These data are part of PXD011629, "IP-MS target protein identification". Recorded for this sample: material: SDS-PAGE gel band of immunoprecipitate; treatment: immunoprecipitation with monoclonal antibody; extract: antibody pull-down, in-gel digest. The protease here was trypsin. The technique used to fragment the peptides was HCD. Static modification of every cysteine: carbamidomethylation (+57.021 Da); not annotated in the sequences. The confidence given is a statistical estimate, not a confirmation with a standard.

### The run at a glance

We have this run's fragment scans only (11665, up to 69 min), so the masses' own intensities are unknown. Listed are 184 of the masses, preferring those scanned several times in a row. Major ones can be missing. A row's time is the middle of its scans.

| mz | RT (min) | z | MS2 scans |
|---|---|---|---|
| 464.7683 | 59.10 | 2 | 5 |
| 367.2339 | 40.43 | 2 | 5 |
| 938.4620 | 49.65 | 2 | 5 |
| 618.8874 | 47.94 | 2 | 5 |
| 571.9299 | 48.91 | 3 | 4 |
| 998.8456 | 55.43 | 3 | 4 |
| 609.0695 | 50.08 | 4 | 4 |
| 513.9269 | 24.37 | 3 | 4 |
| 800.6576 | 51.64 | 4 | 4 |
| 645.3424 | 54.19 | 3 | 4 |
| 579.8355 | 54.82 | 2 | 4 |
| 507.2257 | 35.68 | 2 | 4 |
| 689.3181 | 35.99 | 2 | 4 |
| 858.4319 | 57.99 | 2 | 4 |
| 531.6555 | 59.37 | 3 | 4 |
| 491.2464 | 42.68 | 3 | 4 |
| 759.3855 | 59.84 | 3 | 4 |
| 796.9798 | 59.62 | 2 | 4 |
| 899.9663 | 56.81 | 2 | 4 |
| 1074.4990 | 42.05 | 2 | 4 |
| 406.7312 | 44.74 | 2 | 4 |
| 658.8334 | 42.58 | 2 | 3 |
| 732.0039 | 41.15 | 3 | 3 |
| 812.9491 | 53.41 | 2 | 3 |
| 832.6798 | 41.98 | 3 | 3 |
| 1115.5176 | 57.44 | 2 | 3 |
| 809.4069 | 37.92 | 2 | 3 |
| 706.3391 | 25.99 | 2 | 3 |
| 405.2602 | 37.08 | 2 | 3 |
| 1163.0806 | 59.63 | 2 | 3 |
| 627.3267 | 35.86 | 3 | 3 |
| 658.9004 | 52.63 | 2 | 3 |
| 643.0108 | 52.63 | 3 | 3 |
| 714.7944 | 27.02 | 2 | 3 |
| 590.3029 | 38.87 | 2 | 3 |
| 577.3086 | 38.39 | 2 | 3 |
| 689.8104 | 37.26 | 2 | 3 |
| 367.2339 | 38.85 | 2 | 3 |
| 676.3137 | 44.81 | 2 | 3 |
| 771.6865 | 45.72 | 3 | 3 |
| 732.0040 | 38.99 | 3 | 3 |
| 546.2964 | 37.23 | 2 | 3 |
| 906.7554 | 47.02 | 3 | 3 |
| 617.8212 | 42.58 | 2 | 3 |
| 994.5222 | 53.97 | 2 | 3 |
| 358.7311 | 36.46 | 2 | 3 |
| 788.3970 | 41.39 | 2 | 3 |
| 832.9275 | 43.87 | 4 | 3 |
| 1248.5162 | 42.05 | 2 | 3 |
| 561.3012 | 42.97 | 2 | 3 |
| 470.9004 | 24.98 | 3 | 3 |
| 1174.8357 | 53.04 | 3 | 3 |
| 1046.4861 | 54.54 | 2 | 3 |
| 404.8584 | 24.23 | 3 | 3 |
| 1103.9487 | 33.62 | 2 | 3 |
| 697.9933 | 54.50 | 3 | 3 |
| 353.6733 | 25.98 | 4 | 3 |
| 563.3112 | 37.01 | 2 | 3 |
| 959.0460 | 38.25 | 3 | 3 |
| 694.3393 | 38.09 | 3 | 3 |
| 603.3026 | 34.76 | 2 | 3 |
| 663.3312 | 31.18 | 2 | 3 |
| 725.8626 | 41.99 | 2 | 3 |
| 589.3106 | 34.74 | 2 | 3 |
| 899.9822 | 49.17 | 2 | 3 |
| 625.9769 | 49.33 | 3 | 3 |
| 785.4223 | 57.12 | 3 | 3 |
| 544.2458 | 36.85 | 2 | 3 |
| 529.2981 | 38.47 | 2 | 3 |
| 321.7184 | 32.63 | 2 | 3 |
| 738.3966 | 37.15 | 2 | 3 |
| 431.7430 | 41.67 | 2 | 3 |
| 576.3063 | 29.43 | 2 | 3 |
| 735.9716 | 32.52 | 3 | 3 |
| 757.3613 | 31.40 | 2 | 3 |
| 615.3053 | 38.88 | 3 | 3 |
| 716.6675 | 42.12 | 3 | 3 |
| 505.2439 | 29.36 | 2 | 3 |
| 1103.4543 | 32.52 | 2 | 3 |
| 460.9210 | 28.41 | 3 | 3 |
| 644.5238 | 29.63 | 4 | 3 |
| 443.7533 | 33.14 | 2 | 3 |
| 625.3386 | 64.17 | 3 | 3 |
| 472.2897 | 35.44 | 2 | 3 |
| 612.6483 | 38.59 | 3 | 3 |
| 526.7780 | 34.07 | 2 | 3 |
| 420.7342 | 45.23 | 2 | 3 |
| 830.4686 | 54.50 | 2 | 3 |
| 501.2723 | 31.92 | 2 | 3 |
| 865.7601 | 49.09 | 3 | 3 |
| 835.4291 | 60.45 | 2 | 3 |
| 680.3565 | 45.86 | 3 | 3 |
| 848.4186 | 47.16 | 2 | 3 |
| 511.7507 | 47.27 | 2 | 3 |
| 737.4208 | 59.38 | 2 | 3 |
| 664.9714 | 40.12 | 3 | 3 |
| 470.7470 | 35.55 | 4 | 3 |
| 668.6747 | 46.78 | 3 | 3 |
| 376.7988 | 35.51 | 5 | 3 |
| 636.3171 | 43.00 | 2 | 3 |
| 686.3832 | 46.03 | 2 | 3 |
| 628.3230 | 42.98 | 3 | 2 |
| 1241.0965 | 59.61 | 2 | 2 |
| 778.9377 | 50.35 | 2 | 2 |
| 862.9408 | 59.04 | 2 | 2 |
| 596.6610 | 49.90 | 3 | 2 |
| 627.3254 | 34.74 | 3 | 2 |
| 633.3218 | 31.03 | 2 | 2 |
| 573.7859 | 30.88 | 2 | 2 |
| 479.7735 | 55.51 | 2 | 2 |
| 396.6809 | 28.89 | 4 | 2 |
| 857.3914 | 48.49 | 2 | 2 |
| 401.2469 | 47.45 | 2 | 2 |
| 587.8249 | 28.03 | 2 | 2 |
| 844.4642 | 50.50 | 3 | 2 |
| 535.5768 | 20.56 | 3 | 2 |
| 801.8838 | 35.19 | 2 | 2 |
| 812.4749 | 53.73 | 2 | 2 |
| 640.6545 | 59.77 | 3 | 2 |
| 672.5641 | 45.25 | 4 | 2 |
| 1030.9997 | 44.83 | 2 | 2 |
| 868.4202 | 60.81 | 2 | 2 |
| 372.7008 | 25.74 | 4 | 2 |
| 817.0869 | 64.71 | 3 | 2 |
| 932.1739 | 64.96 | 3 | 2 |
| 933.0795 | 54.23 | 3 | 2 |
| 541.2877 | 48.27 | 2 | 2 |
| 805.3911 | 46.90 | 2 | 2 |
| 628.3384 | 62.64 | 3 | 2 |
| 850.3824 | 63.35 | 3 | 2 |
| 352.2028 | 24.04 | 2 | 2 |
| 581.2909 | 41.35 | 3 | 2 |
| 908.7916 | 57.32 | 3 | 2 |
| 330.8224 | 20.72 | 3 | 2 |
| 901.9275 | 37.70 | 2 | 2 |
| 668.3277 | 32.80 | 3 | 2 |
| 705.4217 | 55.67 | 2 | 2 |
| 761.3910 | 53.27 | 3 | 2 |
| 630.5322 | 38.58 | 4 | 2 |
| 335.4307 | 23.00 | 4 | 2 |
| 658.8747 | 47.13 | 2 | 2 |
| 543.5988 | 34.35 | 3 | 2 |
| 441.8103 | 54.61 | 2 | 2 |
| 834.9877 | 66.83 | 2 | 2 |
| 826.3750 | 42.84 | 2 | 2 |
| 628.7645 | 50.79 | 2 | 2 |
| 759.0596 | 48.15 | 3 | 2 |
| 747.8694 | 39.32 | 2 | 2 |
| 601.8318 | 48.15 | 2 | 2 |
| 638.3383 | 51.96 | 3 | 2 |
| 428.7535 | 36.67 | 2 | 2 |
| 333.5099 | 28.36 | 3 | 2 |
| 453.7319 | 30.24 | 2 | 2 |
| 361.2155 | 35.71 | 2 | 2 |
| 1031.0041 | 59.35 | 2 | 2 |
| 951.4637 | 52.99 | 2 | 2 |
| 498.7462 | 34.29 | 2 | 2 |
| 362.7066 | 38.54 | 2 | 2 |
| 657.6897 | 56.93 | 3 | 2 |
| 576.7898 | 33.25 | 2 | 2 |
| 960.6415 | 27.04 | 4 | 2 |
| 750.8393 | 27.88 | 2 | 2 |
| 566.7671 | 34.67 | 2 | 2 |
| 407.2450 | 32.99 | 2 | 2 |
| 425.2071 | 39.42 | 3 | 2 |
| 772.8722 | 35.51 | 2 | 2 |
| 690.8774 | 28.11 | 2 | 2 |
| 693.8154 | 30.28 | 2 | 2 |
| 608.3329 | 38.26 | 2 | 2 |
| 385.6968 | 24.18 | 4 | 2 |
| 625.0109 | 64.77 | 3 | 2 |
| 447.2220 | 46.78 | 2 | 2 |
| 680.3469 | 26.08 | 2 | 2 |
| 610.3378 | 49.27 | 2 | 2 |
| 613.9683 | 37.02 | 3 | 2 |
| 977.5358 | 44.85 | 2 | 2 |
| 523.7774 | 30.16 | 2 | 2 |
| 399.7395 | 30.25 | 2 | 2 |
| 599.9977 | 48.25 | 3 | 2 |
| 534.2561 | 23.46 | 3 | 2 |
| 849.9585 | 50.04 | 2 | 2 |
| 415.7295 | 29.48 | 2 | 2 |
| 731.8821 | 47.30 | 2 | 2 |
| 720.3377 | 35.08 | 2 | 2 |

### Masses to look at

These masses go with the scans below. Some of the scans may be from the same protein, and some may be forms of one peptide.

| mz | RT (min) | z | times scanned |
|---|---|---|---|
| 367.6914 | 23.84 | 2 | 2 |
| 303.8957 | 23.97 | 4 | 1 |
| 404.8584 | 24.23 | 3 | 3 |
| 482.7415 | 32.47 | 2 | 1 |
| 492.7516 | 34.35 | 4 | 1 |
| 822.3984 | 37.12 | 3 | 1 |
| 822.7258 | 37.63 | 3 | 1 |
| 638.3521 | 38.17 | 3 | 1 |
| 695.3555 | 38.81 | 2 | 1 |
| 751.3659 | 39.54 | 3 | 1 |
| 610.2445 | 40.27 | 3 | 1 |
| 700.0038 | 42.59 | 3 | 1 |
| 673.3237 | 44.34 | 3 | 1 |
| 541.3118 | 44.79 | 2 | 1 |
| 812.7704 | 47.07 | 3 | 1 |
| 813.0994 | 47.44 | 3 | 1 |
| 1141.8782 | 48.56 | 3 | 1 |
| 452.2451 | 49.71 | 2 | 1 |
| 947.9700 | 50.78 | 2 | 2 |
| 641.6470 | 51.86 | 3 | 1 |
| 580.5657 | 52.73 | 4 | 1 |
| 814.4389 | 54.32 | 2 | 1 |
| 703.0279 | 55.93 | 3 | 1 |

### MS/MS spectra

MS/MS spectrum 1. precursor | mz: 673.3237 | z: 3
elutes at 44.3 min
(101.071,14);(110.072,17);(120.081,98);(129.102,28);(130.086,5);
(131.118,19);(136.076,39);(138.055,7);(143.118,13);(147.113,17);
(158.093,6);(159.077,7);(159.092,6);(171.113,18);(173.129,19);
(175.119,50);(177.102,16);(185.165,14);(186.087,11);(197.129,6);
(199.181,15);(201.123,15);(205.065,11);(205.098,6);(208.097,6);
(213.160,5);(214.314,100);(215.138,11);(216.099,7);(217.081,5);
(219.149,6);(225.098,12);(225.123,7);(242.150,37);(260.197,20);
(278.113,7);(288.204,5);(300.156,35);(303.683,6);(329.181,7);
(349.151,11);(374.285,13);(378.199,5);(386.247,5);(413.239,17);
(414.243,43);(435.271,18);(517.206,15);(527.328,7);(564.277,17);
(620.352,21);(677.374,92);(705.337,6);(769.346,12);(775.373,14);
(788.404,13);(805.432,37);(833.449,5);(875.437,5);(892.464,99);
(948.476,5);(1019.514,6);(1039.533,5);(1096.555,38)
Peaks accounted for: 101.07 immonium Q; 120.08 immonium F; 136.08 immonium Y; 158.09 y1-NH3; 175.12 y1; 177.10 int(GF-CO); 186.09 int(QG); 205.07 int(M(+15.99)G); 205.10 int(GF); 216.10 int(SQ); 225.12 b2-NH3; 242.15 b2; 278.11 int(YN); 288.20 y2; 349.15 int(QGY); 435.27 y3; 620.35 y5; 677.37 y6; 775.37 b7; 788.40 y7-NH3; 805.43 y7; 875.44 y8-NH3; 892.46 y8; 1039.53 y9; 1096.56 y10
Sequence: LQQGYNAM(+15.99)GFSQGGQFLR [high, 99%]

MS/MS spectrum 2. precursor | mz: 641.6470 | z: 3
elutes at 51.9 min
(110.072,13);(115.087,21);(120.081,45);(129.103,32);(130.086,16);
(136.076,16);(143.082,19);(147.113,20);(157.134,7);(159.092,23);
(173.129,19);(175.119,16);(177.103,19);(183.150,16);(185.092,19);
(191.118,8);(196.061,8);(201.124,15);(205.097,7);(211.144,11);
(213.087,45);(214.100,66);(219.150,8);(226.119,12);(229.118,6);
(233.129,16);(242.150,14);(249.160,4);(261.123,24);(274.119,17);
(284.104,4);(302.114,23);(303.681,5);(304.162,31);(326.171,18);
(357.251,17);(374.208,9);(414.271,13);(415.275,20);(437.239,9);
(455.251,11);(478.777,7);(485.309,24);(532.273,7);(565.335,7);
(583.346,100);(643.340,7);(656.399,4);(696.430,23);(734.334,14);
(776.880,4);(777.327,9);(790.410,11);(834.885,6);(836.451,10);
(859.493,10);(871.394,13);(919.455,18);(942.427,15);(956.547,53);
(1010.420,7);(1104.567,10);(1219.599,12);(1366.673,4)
Peaks accounted for: 115.09 a2; 120.08 immonium F; 129.10 y1-H2O; 130.09 y1-NH3; 143.08 b2; 147.11 y1; 159.09 immonium W; 357.25 y3; 643.34 y6; 776.88 y13(2+); 790.41 y7; 919.46 y8; 1104.57 y10; 1219.60 y11; 1366.67 y12
Sequence: AAIDWFDGKEFS(+27.99)GNPIK [fairly high, 85%]

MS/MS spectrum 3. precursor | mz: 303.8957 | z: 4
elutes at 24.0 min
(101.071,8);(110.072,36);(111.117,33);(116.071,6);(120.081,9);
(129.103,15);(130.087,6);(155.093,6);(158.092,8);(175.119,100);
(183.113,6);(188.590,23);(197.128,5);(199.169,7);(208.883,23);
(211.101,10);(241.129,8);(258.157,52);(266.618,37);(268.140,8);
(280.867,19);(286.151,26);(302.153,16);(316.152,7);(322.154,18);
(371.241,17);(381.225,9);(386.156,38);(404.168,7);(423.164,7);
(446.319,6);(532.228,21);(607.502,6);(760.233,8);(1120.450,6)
Peaks accounted for: 101.07 immonium Q; 110.07 immonium H; 158.09 y1-NH3; 175.12 y1; 211.10 b5(3+); 258.16 y2-CH4SO; 266.62 b4(2+); 316.15 b5(2+); 322.15 y2; 371.24 y3-CH4SO; 386.16 b3-H2O; 404.17 b3; 532.23 b4
Sequence: HEHQVM(+15.99)LM(+15.99)R [high, 99%]

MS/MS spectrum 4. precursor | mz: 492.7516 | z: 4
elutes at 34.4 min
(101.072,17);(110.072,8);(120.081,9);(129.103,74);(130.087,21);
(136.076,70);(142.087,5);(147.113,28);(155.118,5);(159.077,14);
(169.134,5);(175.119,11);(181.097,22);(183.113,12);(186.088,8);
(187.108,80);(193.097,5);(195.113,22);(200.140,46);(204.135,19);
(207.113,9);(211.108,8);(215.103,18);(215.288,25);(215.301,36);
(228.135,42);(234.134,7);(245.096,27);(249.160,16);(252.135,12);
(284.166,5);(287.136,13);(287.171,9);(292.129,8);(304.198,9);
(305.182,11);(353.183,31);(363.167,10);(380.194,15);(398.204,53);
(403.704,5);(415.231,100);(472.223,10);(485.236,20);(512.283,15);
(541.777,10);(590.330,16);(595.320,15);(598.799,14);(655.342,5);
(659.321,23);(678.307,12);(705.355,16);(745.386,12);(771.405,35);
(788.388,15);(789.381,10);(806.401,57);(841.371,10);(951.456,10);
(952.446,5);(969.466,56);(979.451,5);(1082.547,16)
Peaks accounted for: 101.07 immonium Q; 129.10 y1-H2O; 130.09 y1-NH3; 136.08 immonium Y; 147.11 y1; 159.08 int(TG); 186.09 int(GQ); 187.11 y2-NH3; 200.14 int(IN-CO); 204.14 y2; 228.14 int(IN); 245.10 int(PM(+15.99)); 287.14 int(TGQ); 287.17 b3; 305.18 y3; 353.18 y6(2+); 398.20 b4-NH3; 403.70 y7(2+); 415.23 b4; 472.22 int(PM(+15.99)IN); 485.24 y8(2+); 512.28 b5; 541.78 y9(2+); 590.33 y5; 595.32 b6-CH4SO; 598.80 y10(2+); 655.34 y11(2+); 659.32 b6; 705.36 y6; 788.39 y7-H2O; 789.38 y7-NH3; 806.40 y7; 951.46 y8-H2O; 952.45 y8-NH3; 969.47 y8; 1082.55 y9
Sequence: KTGQPM(+15.99)INLYTDRETGK [high, 99%]

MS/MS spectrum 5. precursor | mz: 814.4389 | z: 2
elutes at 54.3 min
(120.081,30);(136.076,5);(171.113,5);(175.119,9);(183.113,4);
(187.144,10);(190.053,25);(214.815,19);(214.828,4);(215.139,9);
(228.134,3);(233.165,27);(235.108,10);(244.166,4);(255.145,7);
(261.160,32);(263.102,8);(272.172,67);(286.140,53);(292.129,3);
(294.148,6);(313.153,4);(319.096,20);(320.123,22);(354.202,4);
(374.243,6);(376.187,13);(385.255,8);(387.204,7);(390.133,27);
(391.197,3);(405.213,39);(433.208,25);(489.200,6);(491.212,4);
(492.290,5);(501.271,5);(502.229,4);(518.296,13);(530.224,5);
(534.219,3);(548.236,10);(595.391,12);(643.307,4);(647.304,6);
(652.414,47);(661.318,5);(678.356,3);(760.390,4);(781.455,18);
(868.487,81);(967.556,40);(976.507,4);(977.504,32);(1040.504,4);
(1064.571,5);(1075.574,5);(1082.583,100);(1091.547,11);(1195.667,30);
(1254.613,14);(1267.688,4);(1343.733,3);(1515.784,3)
Peaks accounted for: 120.08 immonium F; 171.11 b2; 175.12 y1; 233.17 int(FI-CO); 235.11 int(DF-CO); 255.15 y2-NH3; 261.16 int(FI); 263.10 int(DF); 272.17 y2; 286.14 b3; 320.12 int(GDF); 376.19 int(DFI); 385.26 y3; 405.21 a4; 433.21 b4; 491.21 int(DFID); 595.39 y5; 643.31 b6-H2O; 652.41 y6; 661.32 b6; 760.39 b7; 781.46 y7; 868.49 y8; 967.56 y9; 1064.57 y10-H2O; 1082.58 y10; 1195.67 y11
Sequence: IGDFIDVSEGPLIPR [high, 99%]

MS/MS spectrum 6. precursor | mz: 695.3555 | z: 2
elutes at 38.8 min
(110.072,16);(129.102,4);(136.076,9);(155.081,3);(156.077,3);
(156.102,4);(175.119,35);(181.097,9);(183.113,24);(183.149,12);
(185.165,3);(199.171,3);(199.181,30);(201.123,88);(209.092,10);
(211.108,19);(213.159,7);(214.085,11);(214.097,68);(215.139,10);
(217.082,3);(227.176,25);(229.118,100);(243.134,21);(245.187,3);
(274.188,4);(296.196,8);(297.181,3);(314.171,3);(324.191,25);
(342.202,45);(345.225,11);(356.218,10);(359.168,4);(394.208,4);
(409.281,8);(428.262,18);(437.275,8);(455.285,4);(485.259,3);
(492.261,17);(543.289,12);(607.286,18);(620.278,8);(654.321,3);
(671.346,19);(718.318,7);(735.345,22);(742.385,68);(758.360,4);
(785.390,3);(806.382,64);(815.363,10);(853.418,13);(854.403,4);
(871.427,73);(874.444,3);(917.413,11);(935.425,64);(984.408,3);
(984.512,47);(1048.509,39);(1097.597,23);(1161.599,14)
Peaks accounted for: 175.12 y1; 185.17 int(VL-CO); 199.18 int(LL-CO); 201.12 a2; 211.11 b2-H2O; 213.16 int(VL); 215.14 int(LE-CO); 227.18 int(LL); 229.12 b2; 243.13 int(LE); 274.19 y2; 314.17 int(LEA); 324.19 b3-H2O; 342.20 b3; 345.23 y3; 356.22 int(LLE); 359.17 y6-H2O(2+); 428.26 y4-CH4SO; 437.28 b4-H2O; 455.29 b4; 492.26 y4; 543.29 y5-CH4SO; 607.29 y5; 671.35 y6-CH4SO; 718.32 y6-NH3; 735.35 y6; 742.39 y7-CH4SO; 806.38 y7; 871.43 y8-CH4SO; 917.41 y8-H2O; 935.43 y8; 984.51 y9-CH4SO; 1048.51 y9; 1097.60 y10-CH4SO; 1161.60 y10
Sequence: EVLLEAQDM(+15.99)AVR [high, 99%]

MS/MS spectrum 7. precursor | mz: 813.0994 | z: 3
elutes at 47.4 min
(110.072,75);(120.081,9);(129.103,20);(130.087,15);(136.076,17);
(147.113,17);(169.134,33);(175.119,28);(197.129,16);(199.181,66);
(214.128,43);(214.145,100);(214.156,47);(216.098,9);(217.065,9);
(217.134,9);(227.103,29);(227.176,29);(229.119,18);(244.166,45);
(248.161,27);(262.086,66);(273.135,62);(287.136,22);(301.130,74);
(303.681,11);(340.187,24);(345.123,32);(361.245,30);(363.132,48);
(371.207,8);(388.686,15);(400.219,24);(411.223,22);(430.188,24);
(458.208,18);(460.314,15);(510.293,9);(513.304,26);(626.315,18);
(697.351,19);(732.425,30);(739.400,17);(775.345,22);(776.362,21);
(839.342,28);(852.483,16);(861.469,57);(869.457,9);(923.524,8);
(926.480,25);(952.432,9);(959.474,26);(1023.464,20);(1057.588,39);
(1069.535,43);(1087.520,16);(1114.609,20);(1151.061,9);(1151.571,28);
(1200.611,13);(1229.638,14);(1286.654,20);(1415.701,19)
Peaks accounted for: 129.10 y1-H2O; 130.09 y1-NH3; 147.11 y1; 199.18 a2; 216.10 int(TGG); 227.18 b2; 248.16 y2; 287.14 int(TGGA); 340.19 int(PEL); 361.25 y3; 411.22 int(APEL); 460.31 y4; 510.29 int(PELAV); 513.30 b6; 732.43 y7; 739.40 b8; 852.48 b9; 861.47 y8; 923.52 b10; 1057.59 y10; 1114.61 y11; 1229.64 y12; 1286.65 y13; 1415.70 y14
Sequence: IITGGAPELAVEGN(+0.98)GPVESNAVLTK [high, 99%]

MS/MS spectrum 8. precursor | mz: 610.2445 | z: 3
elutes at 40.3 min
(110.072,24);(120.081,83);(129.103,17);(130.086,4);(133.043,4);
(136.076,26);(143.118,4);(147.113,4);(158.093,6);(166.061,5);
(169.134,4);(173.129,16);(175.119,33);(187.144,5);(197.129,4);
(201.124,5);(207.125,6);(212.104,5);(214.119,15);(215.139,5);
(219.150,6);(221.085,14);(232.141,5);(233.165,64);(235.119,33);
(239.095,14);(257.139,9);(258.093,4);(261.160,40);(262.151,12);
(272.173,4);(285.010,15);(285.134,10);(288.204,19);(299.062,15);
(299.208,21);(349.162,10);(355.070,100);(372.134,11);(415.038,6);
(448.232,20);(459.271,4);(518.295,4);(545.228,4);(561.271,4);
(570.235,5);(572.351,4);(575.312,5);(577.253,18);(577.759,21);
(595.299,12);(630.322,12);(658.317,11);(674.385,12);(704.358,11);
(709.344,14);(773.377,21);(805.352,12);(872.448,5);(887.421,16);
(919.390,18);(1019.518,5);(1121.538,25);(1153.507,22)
Peaks accounted for: 120.08 immonium F; 133.04 a1; 158.09 y1-NH3; 175.12 y1; 258.09 b2; 372.13 b3; 448.23 y3; 570.24 b5; 595.30 y4; 709.34 y5
Sequence: CPNPTCENM(+15.99)NFSWR [high, 99%]

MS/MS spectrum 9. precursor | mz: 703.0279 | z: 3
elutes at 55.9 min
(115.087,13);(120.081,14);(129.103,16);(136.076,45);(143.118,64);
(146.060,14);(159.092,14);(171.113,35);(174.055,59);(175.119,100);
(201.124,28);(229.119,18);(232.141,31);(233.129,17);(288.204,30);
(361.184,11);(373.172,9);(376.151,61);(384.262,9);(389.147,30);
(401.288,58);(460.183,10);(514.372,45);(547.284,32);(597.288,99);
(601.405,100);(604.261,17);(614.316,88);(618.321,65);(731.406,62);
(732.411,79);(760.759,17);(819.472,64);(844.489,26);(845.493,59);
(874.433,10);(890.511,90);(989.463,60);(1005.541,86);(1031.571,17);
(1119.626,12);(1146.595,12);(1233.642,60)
Peaks accounted for: 136.08 immonium Y; 159.09 immonium W; 175.12 y1; 201.12 int(SI); 229.12 int(DL); 288.20 y2; 376.15 int(PYD); 384.26 y3-NH3; 401.29 y3; 514.37 y4; 597.29 b5-NH3; 601.41 y5; 604.26 int(PYDLD); 614.32 b5; 819.47 y6; 874.43 b7; 890.51 y7; 989.46 b8; 1005.54 y8; 1233.64 y10
Sequence: KLEENPYDLDAW(+31.99)SILIR [fairly high, 90%]

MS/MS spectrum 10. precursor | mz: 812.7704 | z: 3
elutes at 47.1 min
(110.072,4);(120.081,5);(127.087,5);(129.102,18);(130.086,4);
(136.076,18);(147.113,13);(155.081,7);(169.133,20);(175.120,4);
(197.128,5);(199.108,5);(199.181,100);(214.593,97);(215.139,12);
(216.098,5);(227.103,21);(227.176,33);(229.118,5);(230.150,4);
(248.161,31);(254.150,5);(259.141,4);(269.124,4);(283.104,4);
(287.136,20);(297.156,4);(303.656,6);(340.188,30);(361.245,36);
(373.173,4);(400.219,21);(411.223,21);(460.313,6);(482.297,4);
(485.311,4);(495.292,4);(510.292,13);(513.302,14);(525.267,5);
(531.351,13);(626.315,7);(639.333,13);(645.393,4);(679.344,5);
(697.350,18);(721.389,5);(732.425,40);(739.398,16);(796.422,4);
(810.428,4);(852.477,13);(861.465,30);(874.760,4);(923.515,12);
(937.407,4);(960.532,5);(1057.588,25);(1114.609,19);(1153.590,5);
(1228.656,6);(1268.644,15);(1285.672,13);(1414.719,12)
Compared with scan 7, this peptide measures about 0.99 Da lighter. The peaks in common include scan 7's y1, y2, y3, y4, y7, y8, y10 and y11. Shifted by that mass: scan 7's y12 to 1228.66, y13 to 1285.67, y14 to 1414.72.
Peaks accounted for: 127.09 int(GP-CO); 129.10 y1-H2O; 130.09 y1-NH3; 147.11 y1; 155.08 int(GP); 169.13 int(PV-CO); 197.13 int(PV); 199.11 int(PE-CO); 199.18 a2; 215.14 int(IT); 216.10 int(TGG); 227.10 int(PE); 227.18 b2; 229.12 int(VE); 230.15 y2-H2O; 248.16 y2; 254.15 int(GPV); 269.12 int(NGP); 287.14 int(TGGA); 340.19 int(PEL); 361.25 y3; 411.22 int(APEL); 460.31 y4; 485.31 a6; 495.29 b6-H2O; 510.29 int(PELAV); 513.30 b6; 531.35 y5; 639.33 int(PELAVE); 645.39 y6; 721.39 b8-H2O; 732.43 y7; 739.40 b8; 852.48 b9; 861.47 y8; 923.52 b10; 960.53 y9; 1057.59 y10; 1114.61 y11; 1153.59 y24-NH3(2+); 1228.66 y12; 1268.64 y13-NH3; 1285.67 y13; 1414.72 y14
Sequence: IITGGAPELAVEGNGPVESNAVLTK [high, 99%]

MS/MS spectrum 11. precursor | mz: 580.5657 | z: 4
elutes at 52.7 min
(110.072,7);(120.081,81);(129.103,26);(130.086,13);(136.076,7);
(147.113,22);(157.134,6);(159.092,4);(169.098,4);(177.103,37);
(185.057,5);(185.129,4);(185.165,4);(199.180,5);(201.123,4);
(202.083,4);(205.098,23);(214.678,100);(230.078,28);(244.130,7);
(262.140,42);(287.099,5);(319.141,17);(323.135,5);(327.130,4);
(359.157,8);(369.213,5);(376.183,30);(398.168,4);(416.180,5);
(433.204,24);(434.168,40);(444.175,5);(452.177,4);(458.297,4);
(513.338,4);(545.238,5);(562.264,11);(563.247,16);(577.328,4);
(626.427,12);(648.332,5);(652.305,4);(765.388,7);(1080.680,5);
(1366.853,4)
Peaks accounted for: 129.10 y1-H2O; 130.09 y1-NH3; 136.08 immonium Y; 147.11 y1; 159.09 immonium W; 458.30 y4; 513.34 b5; 626.43 b6
Sequence: KSILALVDGQPWDM(+15.99)YKPLTK [low, 60%]

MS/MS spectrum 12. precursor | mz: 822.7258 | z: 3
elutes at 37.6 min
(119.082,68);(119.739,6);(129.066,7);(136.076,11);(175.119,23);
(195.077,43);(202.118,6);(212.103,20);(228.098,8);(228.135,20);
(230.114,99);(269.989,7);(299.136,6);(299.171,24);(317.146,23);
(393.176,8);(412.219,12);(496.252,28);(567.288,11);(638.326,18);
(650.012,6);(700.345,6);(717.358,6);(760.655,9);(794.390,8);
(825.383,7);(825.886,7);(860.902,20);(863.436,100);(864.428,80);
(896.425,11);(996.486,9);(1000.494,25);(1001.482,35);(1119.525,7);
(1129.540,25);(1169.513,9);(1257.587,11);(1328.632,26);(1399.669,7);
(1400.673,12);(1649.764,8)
Peaks accounted for: 136.08 immonium Y; 175.12 y1; 202.12 a2; 212.10 b2-H2O; 230.11 b2; 299.14 b3-H2O; 317.15 b3; 393.18 int(AASY); 496.25 y4; 567.29 y5; 638.33 y6; 700.35 y13(2+); 825.38 y15(2+); 825.89 y15(2+) iso1; 860.90 y16(2+); 863.44 y8; 896.43 y17(2+); 996.49 y19(2+); 1000.49 y9; 1129.54 y10; 1257.59 y11; 1328.63 y12; 1399.67 y13; 1400.67 y13 iso1; 1649.76 y15
Sequence: TQSSASLAASYAAQQ(+0.98)HPQAAASYR [medium, 70%]; TQSSASLAASYAAQQHPQ(+0.98)AAASYR [very low, 25%]
The fragments leave the site open.

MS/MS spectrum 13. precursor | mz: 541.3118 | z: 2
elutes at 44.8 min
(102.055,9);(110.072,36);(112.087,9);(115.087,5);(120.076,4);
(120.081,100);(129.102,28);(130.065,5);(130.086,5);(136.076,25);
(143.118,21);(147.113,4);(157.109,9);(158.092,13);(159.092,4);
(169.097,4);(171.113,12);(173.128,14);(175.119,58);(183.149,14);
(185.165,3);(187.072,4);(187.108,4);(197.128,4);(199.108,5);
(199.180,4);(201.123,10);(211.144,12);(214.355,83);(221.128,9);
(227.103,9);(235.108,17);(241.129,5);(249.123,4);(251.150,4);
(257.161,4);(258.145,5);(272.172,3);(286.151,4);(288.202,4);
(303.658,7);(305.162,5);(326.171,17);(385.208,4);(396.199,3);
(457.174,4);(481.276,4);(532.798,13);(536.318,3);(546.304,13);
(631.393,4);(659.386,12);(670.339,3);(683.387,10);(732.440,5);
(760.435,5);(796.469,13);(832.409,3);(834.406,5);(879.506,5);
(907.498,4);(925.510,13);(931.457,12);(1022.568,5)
Peaks accounted for: 102.06 immonium E; 112.09 immonium R-NH3; 120.08 immonium F; 157.11 y1-H2O; 158.09 y1-NH3; 175.12 y1; 286.15 b2; 305.16 y2-NH3; 532.80 parent-NH3(2+); 536.32 y4; 546.30 b4; 631.39 a5; 659.39 b5; 683.39 y5; 732.44 a6; 760.44 b6; 796.47 y6; 879.51 a7; 907.50 b7; 925.51 y7
Sequence: REIFITFR [high, 99%]

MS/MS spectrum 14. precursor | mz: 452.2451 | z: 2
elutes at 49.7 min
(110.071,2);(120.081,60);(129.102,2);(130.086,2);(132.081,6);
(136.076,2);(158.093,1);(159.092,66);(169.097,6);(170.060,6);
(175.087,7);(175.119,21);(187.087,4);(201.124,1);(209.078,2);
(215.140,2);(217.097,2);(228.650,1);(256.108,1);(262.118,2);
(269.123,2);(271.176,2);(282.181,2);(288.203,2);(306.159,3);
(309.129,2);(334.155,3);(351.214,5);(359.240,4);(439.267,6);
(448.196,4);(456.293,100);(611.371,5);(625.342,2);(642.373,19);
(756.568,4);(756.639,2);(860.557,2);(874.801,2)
Peaks accounted for: 120.08 immonium F; 158.09 y1-NH3; 159.09 immonium W; 169.10 int(PA); 175.12 y1; 228.65 y4(2+); 262.12 b3; 271.18 y2-NH3; 282.18 int(PAL); 288.20 y2; 306.16 int(FW-CO); 334.16 int(FW); 359.24 y3; 439.27 y4-NH3; 448.20 b4; 456.29 y4; 625.34 y5-NH3; 642.37 y5
Sequence: GGFWPALR [high, 99%]

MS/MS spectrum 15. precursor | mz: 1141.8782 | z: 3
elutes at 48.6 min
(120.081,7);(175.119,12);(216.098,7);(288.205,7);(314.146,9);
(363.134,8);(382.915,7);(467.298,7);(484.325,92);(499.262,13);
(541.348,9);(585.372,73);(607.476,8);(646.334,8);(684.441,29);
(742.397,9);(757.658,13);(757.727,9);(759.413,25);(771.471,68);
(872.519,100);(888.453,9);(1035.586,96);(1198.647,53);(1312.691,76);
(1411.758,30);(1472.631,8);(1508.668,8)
Peaks accounted for: 120.08 immonium F; 175.12 y1; 216.10 int(NT); 288.21 y2; 314.15 int(NQA); 363.13 int(M(+15.99)NT); 467.30 y4-NH3; 484.33 y4; 499.26 b5; 585.37 y5; 646.33 b6; 684.44 y6; 759.41 b7; 771.47 y7; 872.52 y8; 888.45 b8; 1035.59 y9; 1198.65 y10; 1312.69 y11; 1411.76 y12; 1508.67 b13
Sequence: GKNQAFIEM(+15.99)NTEEAANTM(+15.99)VNYYTSVTPVLR [high, 99%]

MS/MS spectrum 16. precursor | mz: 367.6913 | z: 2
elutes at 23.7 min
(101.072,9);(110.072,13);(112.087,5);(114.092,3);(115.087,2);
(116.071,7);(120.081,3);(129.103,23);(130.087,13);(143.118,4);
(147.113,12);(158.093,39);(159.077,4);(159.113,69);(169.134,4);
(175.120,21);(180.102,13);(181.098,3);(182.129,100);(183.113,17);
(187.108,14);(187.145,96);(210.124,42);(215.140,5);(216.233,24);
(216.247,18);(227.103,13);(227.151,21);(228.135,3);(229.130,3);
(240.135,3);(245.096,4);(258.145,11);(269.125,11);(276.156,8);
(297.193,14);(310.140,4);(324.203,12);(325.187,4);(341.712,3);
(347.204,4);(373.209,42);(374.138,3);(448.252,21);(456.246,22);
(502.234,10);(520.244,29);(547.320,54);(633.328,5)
Peaks accounted for: -
Sequence: unidentified

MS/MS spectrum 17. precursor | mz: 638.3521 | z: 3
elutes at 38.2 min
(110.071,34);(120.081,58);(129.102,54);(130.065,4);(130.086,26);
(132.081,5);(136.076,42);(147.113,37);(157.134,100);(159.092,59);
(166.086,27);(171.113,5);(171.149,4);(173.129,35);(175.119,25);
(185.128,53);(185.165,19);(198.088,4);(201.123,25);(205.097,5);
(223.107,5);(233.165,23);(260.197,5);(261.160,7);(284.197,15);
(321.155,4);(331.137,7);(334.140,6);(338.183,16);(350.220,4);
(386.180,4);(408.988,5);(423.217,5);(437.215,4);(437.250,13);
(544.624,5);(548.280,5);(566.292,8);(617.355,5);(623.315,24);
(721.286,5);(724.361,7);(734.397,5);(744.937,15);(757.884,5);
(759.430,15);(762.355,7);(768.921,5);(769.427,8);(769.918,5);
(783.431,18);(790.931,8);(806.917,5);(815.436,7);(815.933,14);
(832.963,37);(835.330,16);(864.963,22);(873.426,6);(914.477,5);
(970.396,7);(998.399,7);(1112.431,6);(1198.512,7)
Peaks accounted for: 129.10 y1-H2O; 130.09 y1-NH3; 147.11 y1; 157.13 a2; 159.09 immonium W; 185.13 b2; 284.20 b3; 548.28 y4; 783.43 y13-CH4SO(2+); 790.93 b14(2+); 806.92 y13-NH3(2+); 815.44 y13(2+); 832.96 y14-CH4SO(2+); 864.96 y14(2+)
Sequence: ALVVEM(+15.99)SRPRPLNTWK [fairly high, 90%]

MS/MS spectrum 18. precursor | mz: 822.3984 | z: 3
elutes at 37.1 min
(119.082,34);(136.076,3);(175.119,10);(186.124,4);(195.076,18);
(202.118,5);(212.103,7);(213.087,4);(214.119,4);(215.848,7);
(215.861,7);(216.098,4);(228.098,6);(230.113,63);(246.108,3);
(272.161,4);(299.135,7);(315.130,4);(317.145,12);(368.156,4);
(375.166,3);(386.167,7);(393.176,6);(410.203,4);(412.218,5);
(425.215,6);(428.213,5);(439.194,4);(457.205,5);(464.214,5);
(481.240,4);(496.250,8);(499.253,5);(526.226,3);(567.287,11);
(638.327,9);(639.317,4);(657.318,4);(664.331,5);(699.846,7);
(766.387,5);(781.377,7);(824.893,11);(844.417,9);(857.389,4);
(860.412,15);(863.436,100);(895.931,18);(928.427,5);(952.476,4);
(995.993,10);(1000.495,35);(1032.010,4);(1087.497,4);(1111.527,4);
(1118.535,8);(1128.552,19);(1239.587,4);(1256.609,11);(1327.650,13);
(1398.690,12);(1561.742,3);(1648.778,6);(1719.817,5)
Peaks accounted for: 136.08 immonium Y; 175.12 y1; 202.12 a2; 212.10 b2-H2O; 213.09 b2-NH3; 214.12 int(AAA); 216.10 int(QS); 228.10 int(SSA-H2O); 230.11 b2; 246.11 int(SSA); 272.16 int(ASL); 299.14 b3-H2O; 317.15 b3; 386.17 b4-H2O; 393.18 int(AASY); 425.22 y3; 457.21 b5-H2O; 496.25 y4; 567.29 y5; 638.33 y6; 657.32 b7-H2O; 664.33 y12(2+); 699.85 y13(2+); 766.39 y7; 781.38 y14(2+); 824.89 y15(2+); 860.41 y16(2+); 863.44 y8; 895.93 y17(2+); 952.48 y18(2+); 995.99 y19(2+); 1000.50 y9; 1111.53 y10-NH3; 1118.54 y22(2+); 1128.55 y10; 1239.59 y11-NH3; 1256.61 y11; 1327.65 y12; 1398.69 y13; 1561.74 y14; 1648.78 y15; 1719.82 y16
Sequence: TQSSASLAASYAAQQHPQAAASYR [high, 99%]

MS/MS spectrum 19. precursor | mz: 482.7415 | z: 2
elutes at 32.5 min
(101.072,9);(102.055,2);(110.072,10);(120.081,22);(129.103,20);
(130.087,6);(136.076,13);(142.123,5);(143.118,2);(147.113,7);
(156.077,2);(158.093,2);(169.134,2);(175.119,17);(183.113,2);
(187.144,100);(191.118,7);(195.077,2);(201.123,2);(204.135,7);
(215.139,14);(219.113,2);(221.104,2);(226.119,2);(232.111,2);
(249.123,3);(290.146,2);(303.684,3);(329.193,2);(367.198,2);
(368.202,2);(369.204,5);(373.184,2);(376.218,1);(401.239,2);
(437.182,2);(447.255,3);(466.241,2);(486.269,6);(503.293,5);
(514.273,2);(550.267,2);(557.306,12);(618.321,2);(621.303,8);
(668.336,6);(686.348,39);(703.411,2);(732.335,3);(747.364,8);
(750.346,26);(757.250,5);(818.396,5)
Peaks accounted for: 102.06 immonium E; 158.09 y1-NH3; 175.12 y1; 187.14 a2; 215.14 b2; 290.15 y2; 373.18 y3-CH4SO; 437.18 y3; 486.27 y4-CH4SO; 550.27 y4; 557.31 y5-CH4SO; 621.30 y5; 686.35 y6-CH4SO; 732.34 y6-H2O; 750.35 y6
Sequence: TIEALM(+15.99)DR [high, 99%]

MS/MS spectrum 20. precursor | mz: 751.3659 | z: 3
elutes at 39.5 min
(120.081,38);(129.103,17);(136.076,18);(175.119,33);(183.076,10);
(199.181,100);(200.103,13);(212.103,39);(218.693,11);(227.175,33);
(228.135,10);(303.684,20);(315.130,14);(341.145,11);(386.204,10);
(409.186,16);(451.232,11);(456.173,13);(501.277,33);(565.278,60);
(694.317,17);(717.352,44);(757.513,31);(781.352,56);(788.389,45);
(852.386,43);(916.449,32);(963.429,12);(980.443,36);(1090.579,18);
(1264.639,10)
Peaks accounted for: 120.08 immonium F; 175.12 y1; 199.18 a2; 200.10 int(QA); 212.10 int(PN); 227.18 b2; 228.14 int(VQ); 341.15 int(PNE); 386.20 int(VQAS); 409.19 y3; 456.17 int(PNED); 501.28 y5-CH4SO; 565.28 y5; 694.32 y6; 717.35 y7-CH4SO; 781.35 y7; 788.39 y8-CH4SO; 852.39 y8; 916.45 y9-CH4SO; 963.43 y9-NH3; 980.44 y9
Sequence: ILPNEDDKFTVQASEGVSM(+15.99)R [fairly high, 90%]

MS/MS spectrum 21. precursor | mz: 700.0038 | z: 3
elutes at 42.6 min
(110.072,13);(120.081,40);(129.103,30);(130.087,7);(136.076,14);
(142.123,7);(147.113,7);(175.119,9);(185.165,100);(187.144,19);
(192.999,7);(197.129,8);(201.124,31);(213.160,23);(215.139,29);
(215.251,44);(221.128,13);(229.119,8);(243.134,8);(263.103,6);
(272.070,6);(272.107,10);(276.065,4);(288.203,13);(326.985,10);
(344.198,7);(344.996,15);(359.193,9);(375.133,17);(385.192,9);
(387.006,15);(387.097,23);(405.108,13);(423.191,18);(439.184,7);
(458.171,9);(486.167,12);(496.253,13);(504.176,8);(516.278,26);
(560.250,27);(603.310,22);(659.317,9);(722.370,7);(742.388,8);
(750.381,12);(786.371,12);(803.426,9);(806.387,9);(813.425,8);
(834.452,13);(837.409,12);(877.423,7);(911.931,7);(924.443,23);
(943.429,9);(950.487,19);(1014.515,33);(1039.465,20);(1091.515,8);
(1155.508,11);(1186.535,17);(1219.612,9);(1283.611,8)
Peaks accounted for: 110.07 immonium H; 120.08 immonium F; 129.10 y1-H2O; 130.09 y1-NH3; 136.08 immonium Y; 147.11 y1; 185.17 a2; 213.16 b2; 359.19 y3-CH4SO; 375.13 int(CDV); 387.10 int(ECD-H2O); 405.11 int(ECD); 423.19 y3; 496.25 y4-CH4SO; 504.18 int(ECDV); 560.25 y4; 659.32 y5; 742.39 y6-CH4SO; 806.39 y6; 813.43 y7-CH4SO; 877.42 y7; 911.93 b15(2+); 943.43 y15(2+); 1091.52 y9-CH4SO; 1155.51 y9; 1219.61 y10-CH4SO; 1283.61 y10
Sequence: VIECDVVKDYAFVHM(+15.99)EK [high, 99%]

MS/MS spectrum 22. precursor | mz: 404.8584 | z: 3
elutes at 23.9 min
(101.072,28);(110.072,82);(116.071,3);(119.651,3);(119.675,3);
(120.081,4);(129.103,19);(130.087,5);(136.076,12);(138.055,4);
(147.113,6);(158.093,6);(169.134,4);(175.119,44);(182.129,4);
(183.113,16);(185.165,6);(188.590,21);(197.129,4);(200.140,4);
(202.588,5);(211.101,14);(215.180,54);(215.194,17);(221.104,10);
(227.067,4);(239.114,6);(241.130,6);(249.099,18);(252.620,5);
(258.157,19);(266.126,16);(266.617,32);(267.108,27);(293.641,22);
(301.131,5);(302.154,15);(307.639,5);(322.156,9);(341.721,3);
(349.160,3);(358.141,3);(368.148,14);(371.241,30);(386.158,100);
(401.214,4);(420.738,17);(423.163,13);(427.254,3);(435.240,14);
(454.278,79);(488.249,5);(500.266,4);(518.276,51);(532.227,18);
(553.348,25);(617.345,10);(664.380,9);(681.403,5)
The same neutral mass as scan 3, in a different charge state and at about the same time. Recurring here: that scan's b4, b4(2+), y1 and y2.
Peaks accounted for: 101.07 immonium Q; 110.07 immonium H; 158.09 y1-NH3; 175.12 y1; 202.59 b3(2+); 239.11 a2; 249.10 b2-H2O; 258.16 y2-CH4SO; 266.62 b4(2+); 267.11 b2; 307.64 b5-NH3(2+); 322.16 y2; 371.24 y3-CH4SO; 386.16 b3-H2O; 435.24 y3; 518.28 y4-CH4SO; 532.23 b4; 617.35 y5-CH4SO
Sequence: HEHQVM(+15.99)LM(+15.99)R [high, 99%]

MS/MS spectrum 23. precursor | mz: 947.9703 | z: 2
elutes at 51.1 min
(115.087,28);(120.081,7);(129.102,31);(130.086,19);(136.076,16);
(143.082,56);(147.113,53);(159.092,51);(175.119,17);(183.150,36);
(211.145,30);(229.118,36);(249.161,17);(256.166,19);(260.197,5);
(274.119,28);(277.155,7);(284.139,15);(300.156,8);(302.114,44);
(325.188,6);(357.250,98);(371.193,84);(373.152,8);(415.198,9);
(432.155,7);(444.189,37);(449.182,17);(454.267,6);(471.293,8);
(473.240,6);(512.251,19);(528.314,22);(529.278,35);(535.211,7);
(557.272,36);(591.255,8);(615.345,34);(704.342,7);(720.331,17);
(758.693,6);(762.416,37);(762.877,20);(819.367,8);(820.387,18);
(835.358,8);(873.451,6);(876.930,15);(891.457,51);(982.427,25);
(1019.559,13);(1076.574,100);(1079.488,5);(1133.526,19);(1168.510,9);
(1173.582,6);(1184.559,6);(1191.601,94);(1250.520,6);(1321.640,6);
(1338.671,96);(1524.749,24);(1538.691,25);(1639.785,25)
Compared with scan 2, the neutral mass is about 27.99 Da lighter. The peaks in common include that scan's b2, y1 and y3. Moved by the same mass: scan 2's y6 to 615.35, y7 to 762.42, y8 to 891.46, y10 to 1076.57, y11 to 1191.60.
Peaks accounted for: 115.09 a2; 120.08 immonium F; 129.10 y1-H2O; 130.09 y1-NH3; 143.08 b2; 147.11 y1; 159.09 immonium W; 183.15 int(PI-CO); 211.15 int(PI); 229.12 int(ID); 256.17 b3; 260.20 y2; 274.12 int(DW-CO); 300.16 int(AID); 302.11 int(DW); 325.19 int(NPI); 357.25 y3; 371.19 b4; 415.20 int(IDW); 449.18 int(DWF); 454.27 y4-NH3; 471.29 y4; 528.31 y5; 529.28 a5; 557.27 b5; 615.35 y6; 704.34 b6; 762.42 y7; 762.88 y13(2+); 819.37 b7; 820.39 y14(2+); 873.45 y8-H2O; 876.93 y15(2+); 891.46 y8; 1019.56 y9; 1076.57 y10; 1133.53 b10; 1173.58 y11-H2O; 1191.60 y11; 1321.64 y12-NH3; 1338.67 y12; 1524.75 y13; 1538.69 b14; 1639.79 y14
Sequence: AAIDWFDGKEFSGNPIK [high, 99%]

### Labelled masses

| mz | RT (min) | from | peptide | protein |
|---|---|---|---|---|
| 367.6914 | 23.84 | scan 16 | unassigned | - |
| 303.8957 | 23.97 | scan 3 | HEHQVM(+15.99)LM(+15.99)R | NONO |
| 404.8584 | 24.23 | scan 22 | HEHQVM(+15.99)LM(+15.99)R | NONO |
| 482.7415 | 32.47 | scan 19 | TIEALM(+15.99)DR | MRPS6 |
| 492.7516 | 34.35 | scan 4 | KTGQPM(+15.99)INLYTDRETGK | FUS |
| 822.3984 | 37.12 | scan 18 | TQSSASLAASYAAQQHPQAAASYR | RBM14 |
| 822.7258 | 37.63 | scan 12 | TQSSASLAASYAAQQ(+0.98)HPQAAASYR (site uncertain) | RBM14 |
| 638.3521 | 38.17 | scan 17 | ALVVEM(+15.99)SRPRPLNTWK | RBM14 |
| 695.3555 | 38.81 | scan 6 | EVLLEAQDM(+15.99)AVR | MRPL22 |
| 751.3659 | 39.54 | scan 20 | ILPNEDDKFTVQASEGVSM(+15.99)R | INPP5D |
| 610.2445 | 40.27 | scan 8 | CPNPTCENM(+15.99)NFSWR | FUS |
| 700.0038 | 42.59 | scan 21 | VIECDVVKDYAFVHM(+15.99)EK | RBM14 |
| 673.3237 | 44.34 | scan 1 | LQQGYNAM(+15.99)GFSQGGQFLR | PPT1 |
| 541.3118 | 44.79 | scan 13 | REIFITFR | DNAJA3 |
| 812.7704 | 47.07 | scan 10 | IITGGAPELAVEGNGPVESNAVLTK | CSTF3 |
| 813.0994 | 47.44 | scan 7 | IITGGAPELAVEGN(+0.98)GPVESNAVLTK | CSTF3 |
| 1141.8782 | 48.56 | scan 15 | GKNQAFIEM(+15.99)NTEEAANTM(+15.99)VNYYTSVTPVLR | PTBP1 |
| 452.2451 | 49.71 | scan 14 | GGFWPALR | PXMP2 |
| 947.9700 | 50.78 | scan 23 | AAIDWFDGKEFSGNPIK | FUS |
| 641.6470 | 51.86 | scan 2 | AAIDWFDGKEFS(+27.99)GNPIK | FUS |
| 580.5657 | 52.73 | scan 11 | KSILALVDGQPWDM(+15.99)YKPLTK (uncertain) | MRPL39, if the peptide is right |
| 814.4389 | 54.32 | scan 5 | IGDFIDVSEGPLIPR | MRPL39 |
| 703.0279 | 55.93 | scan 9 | KLEENPYDLDAW(+31.99)SILIR | CSTF3 |

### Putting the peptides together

- Scans 2, 4, 8 and 23: 3 peptides of RNA-binding protein FUS (FUS, P35637, Homo sapiens). These scans cover residues 316-332, 349-365 and 428-441 of its 526 residues.
- Scans 7, 9 and 10: 2 peptides of Cleavage stimulation factor subunit 3 (CSTF3, Q12996, Homo sapiens). These scans cover residues 24-40 and 658-682 of its 717 residues.
- Scans 12, 17, 18 and 21: 3 peptides of RNA-binding protein 14 (RBM14, Q96PK6, Homo sapiens). These scans cover residues 65-80, 105-121 and 518-541 of its 669 residues.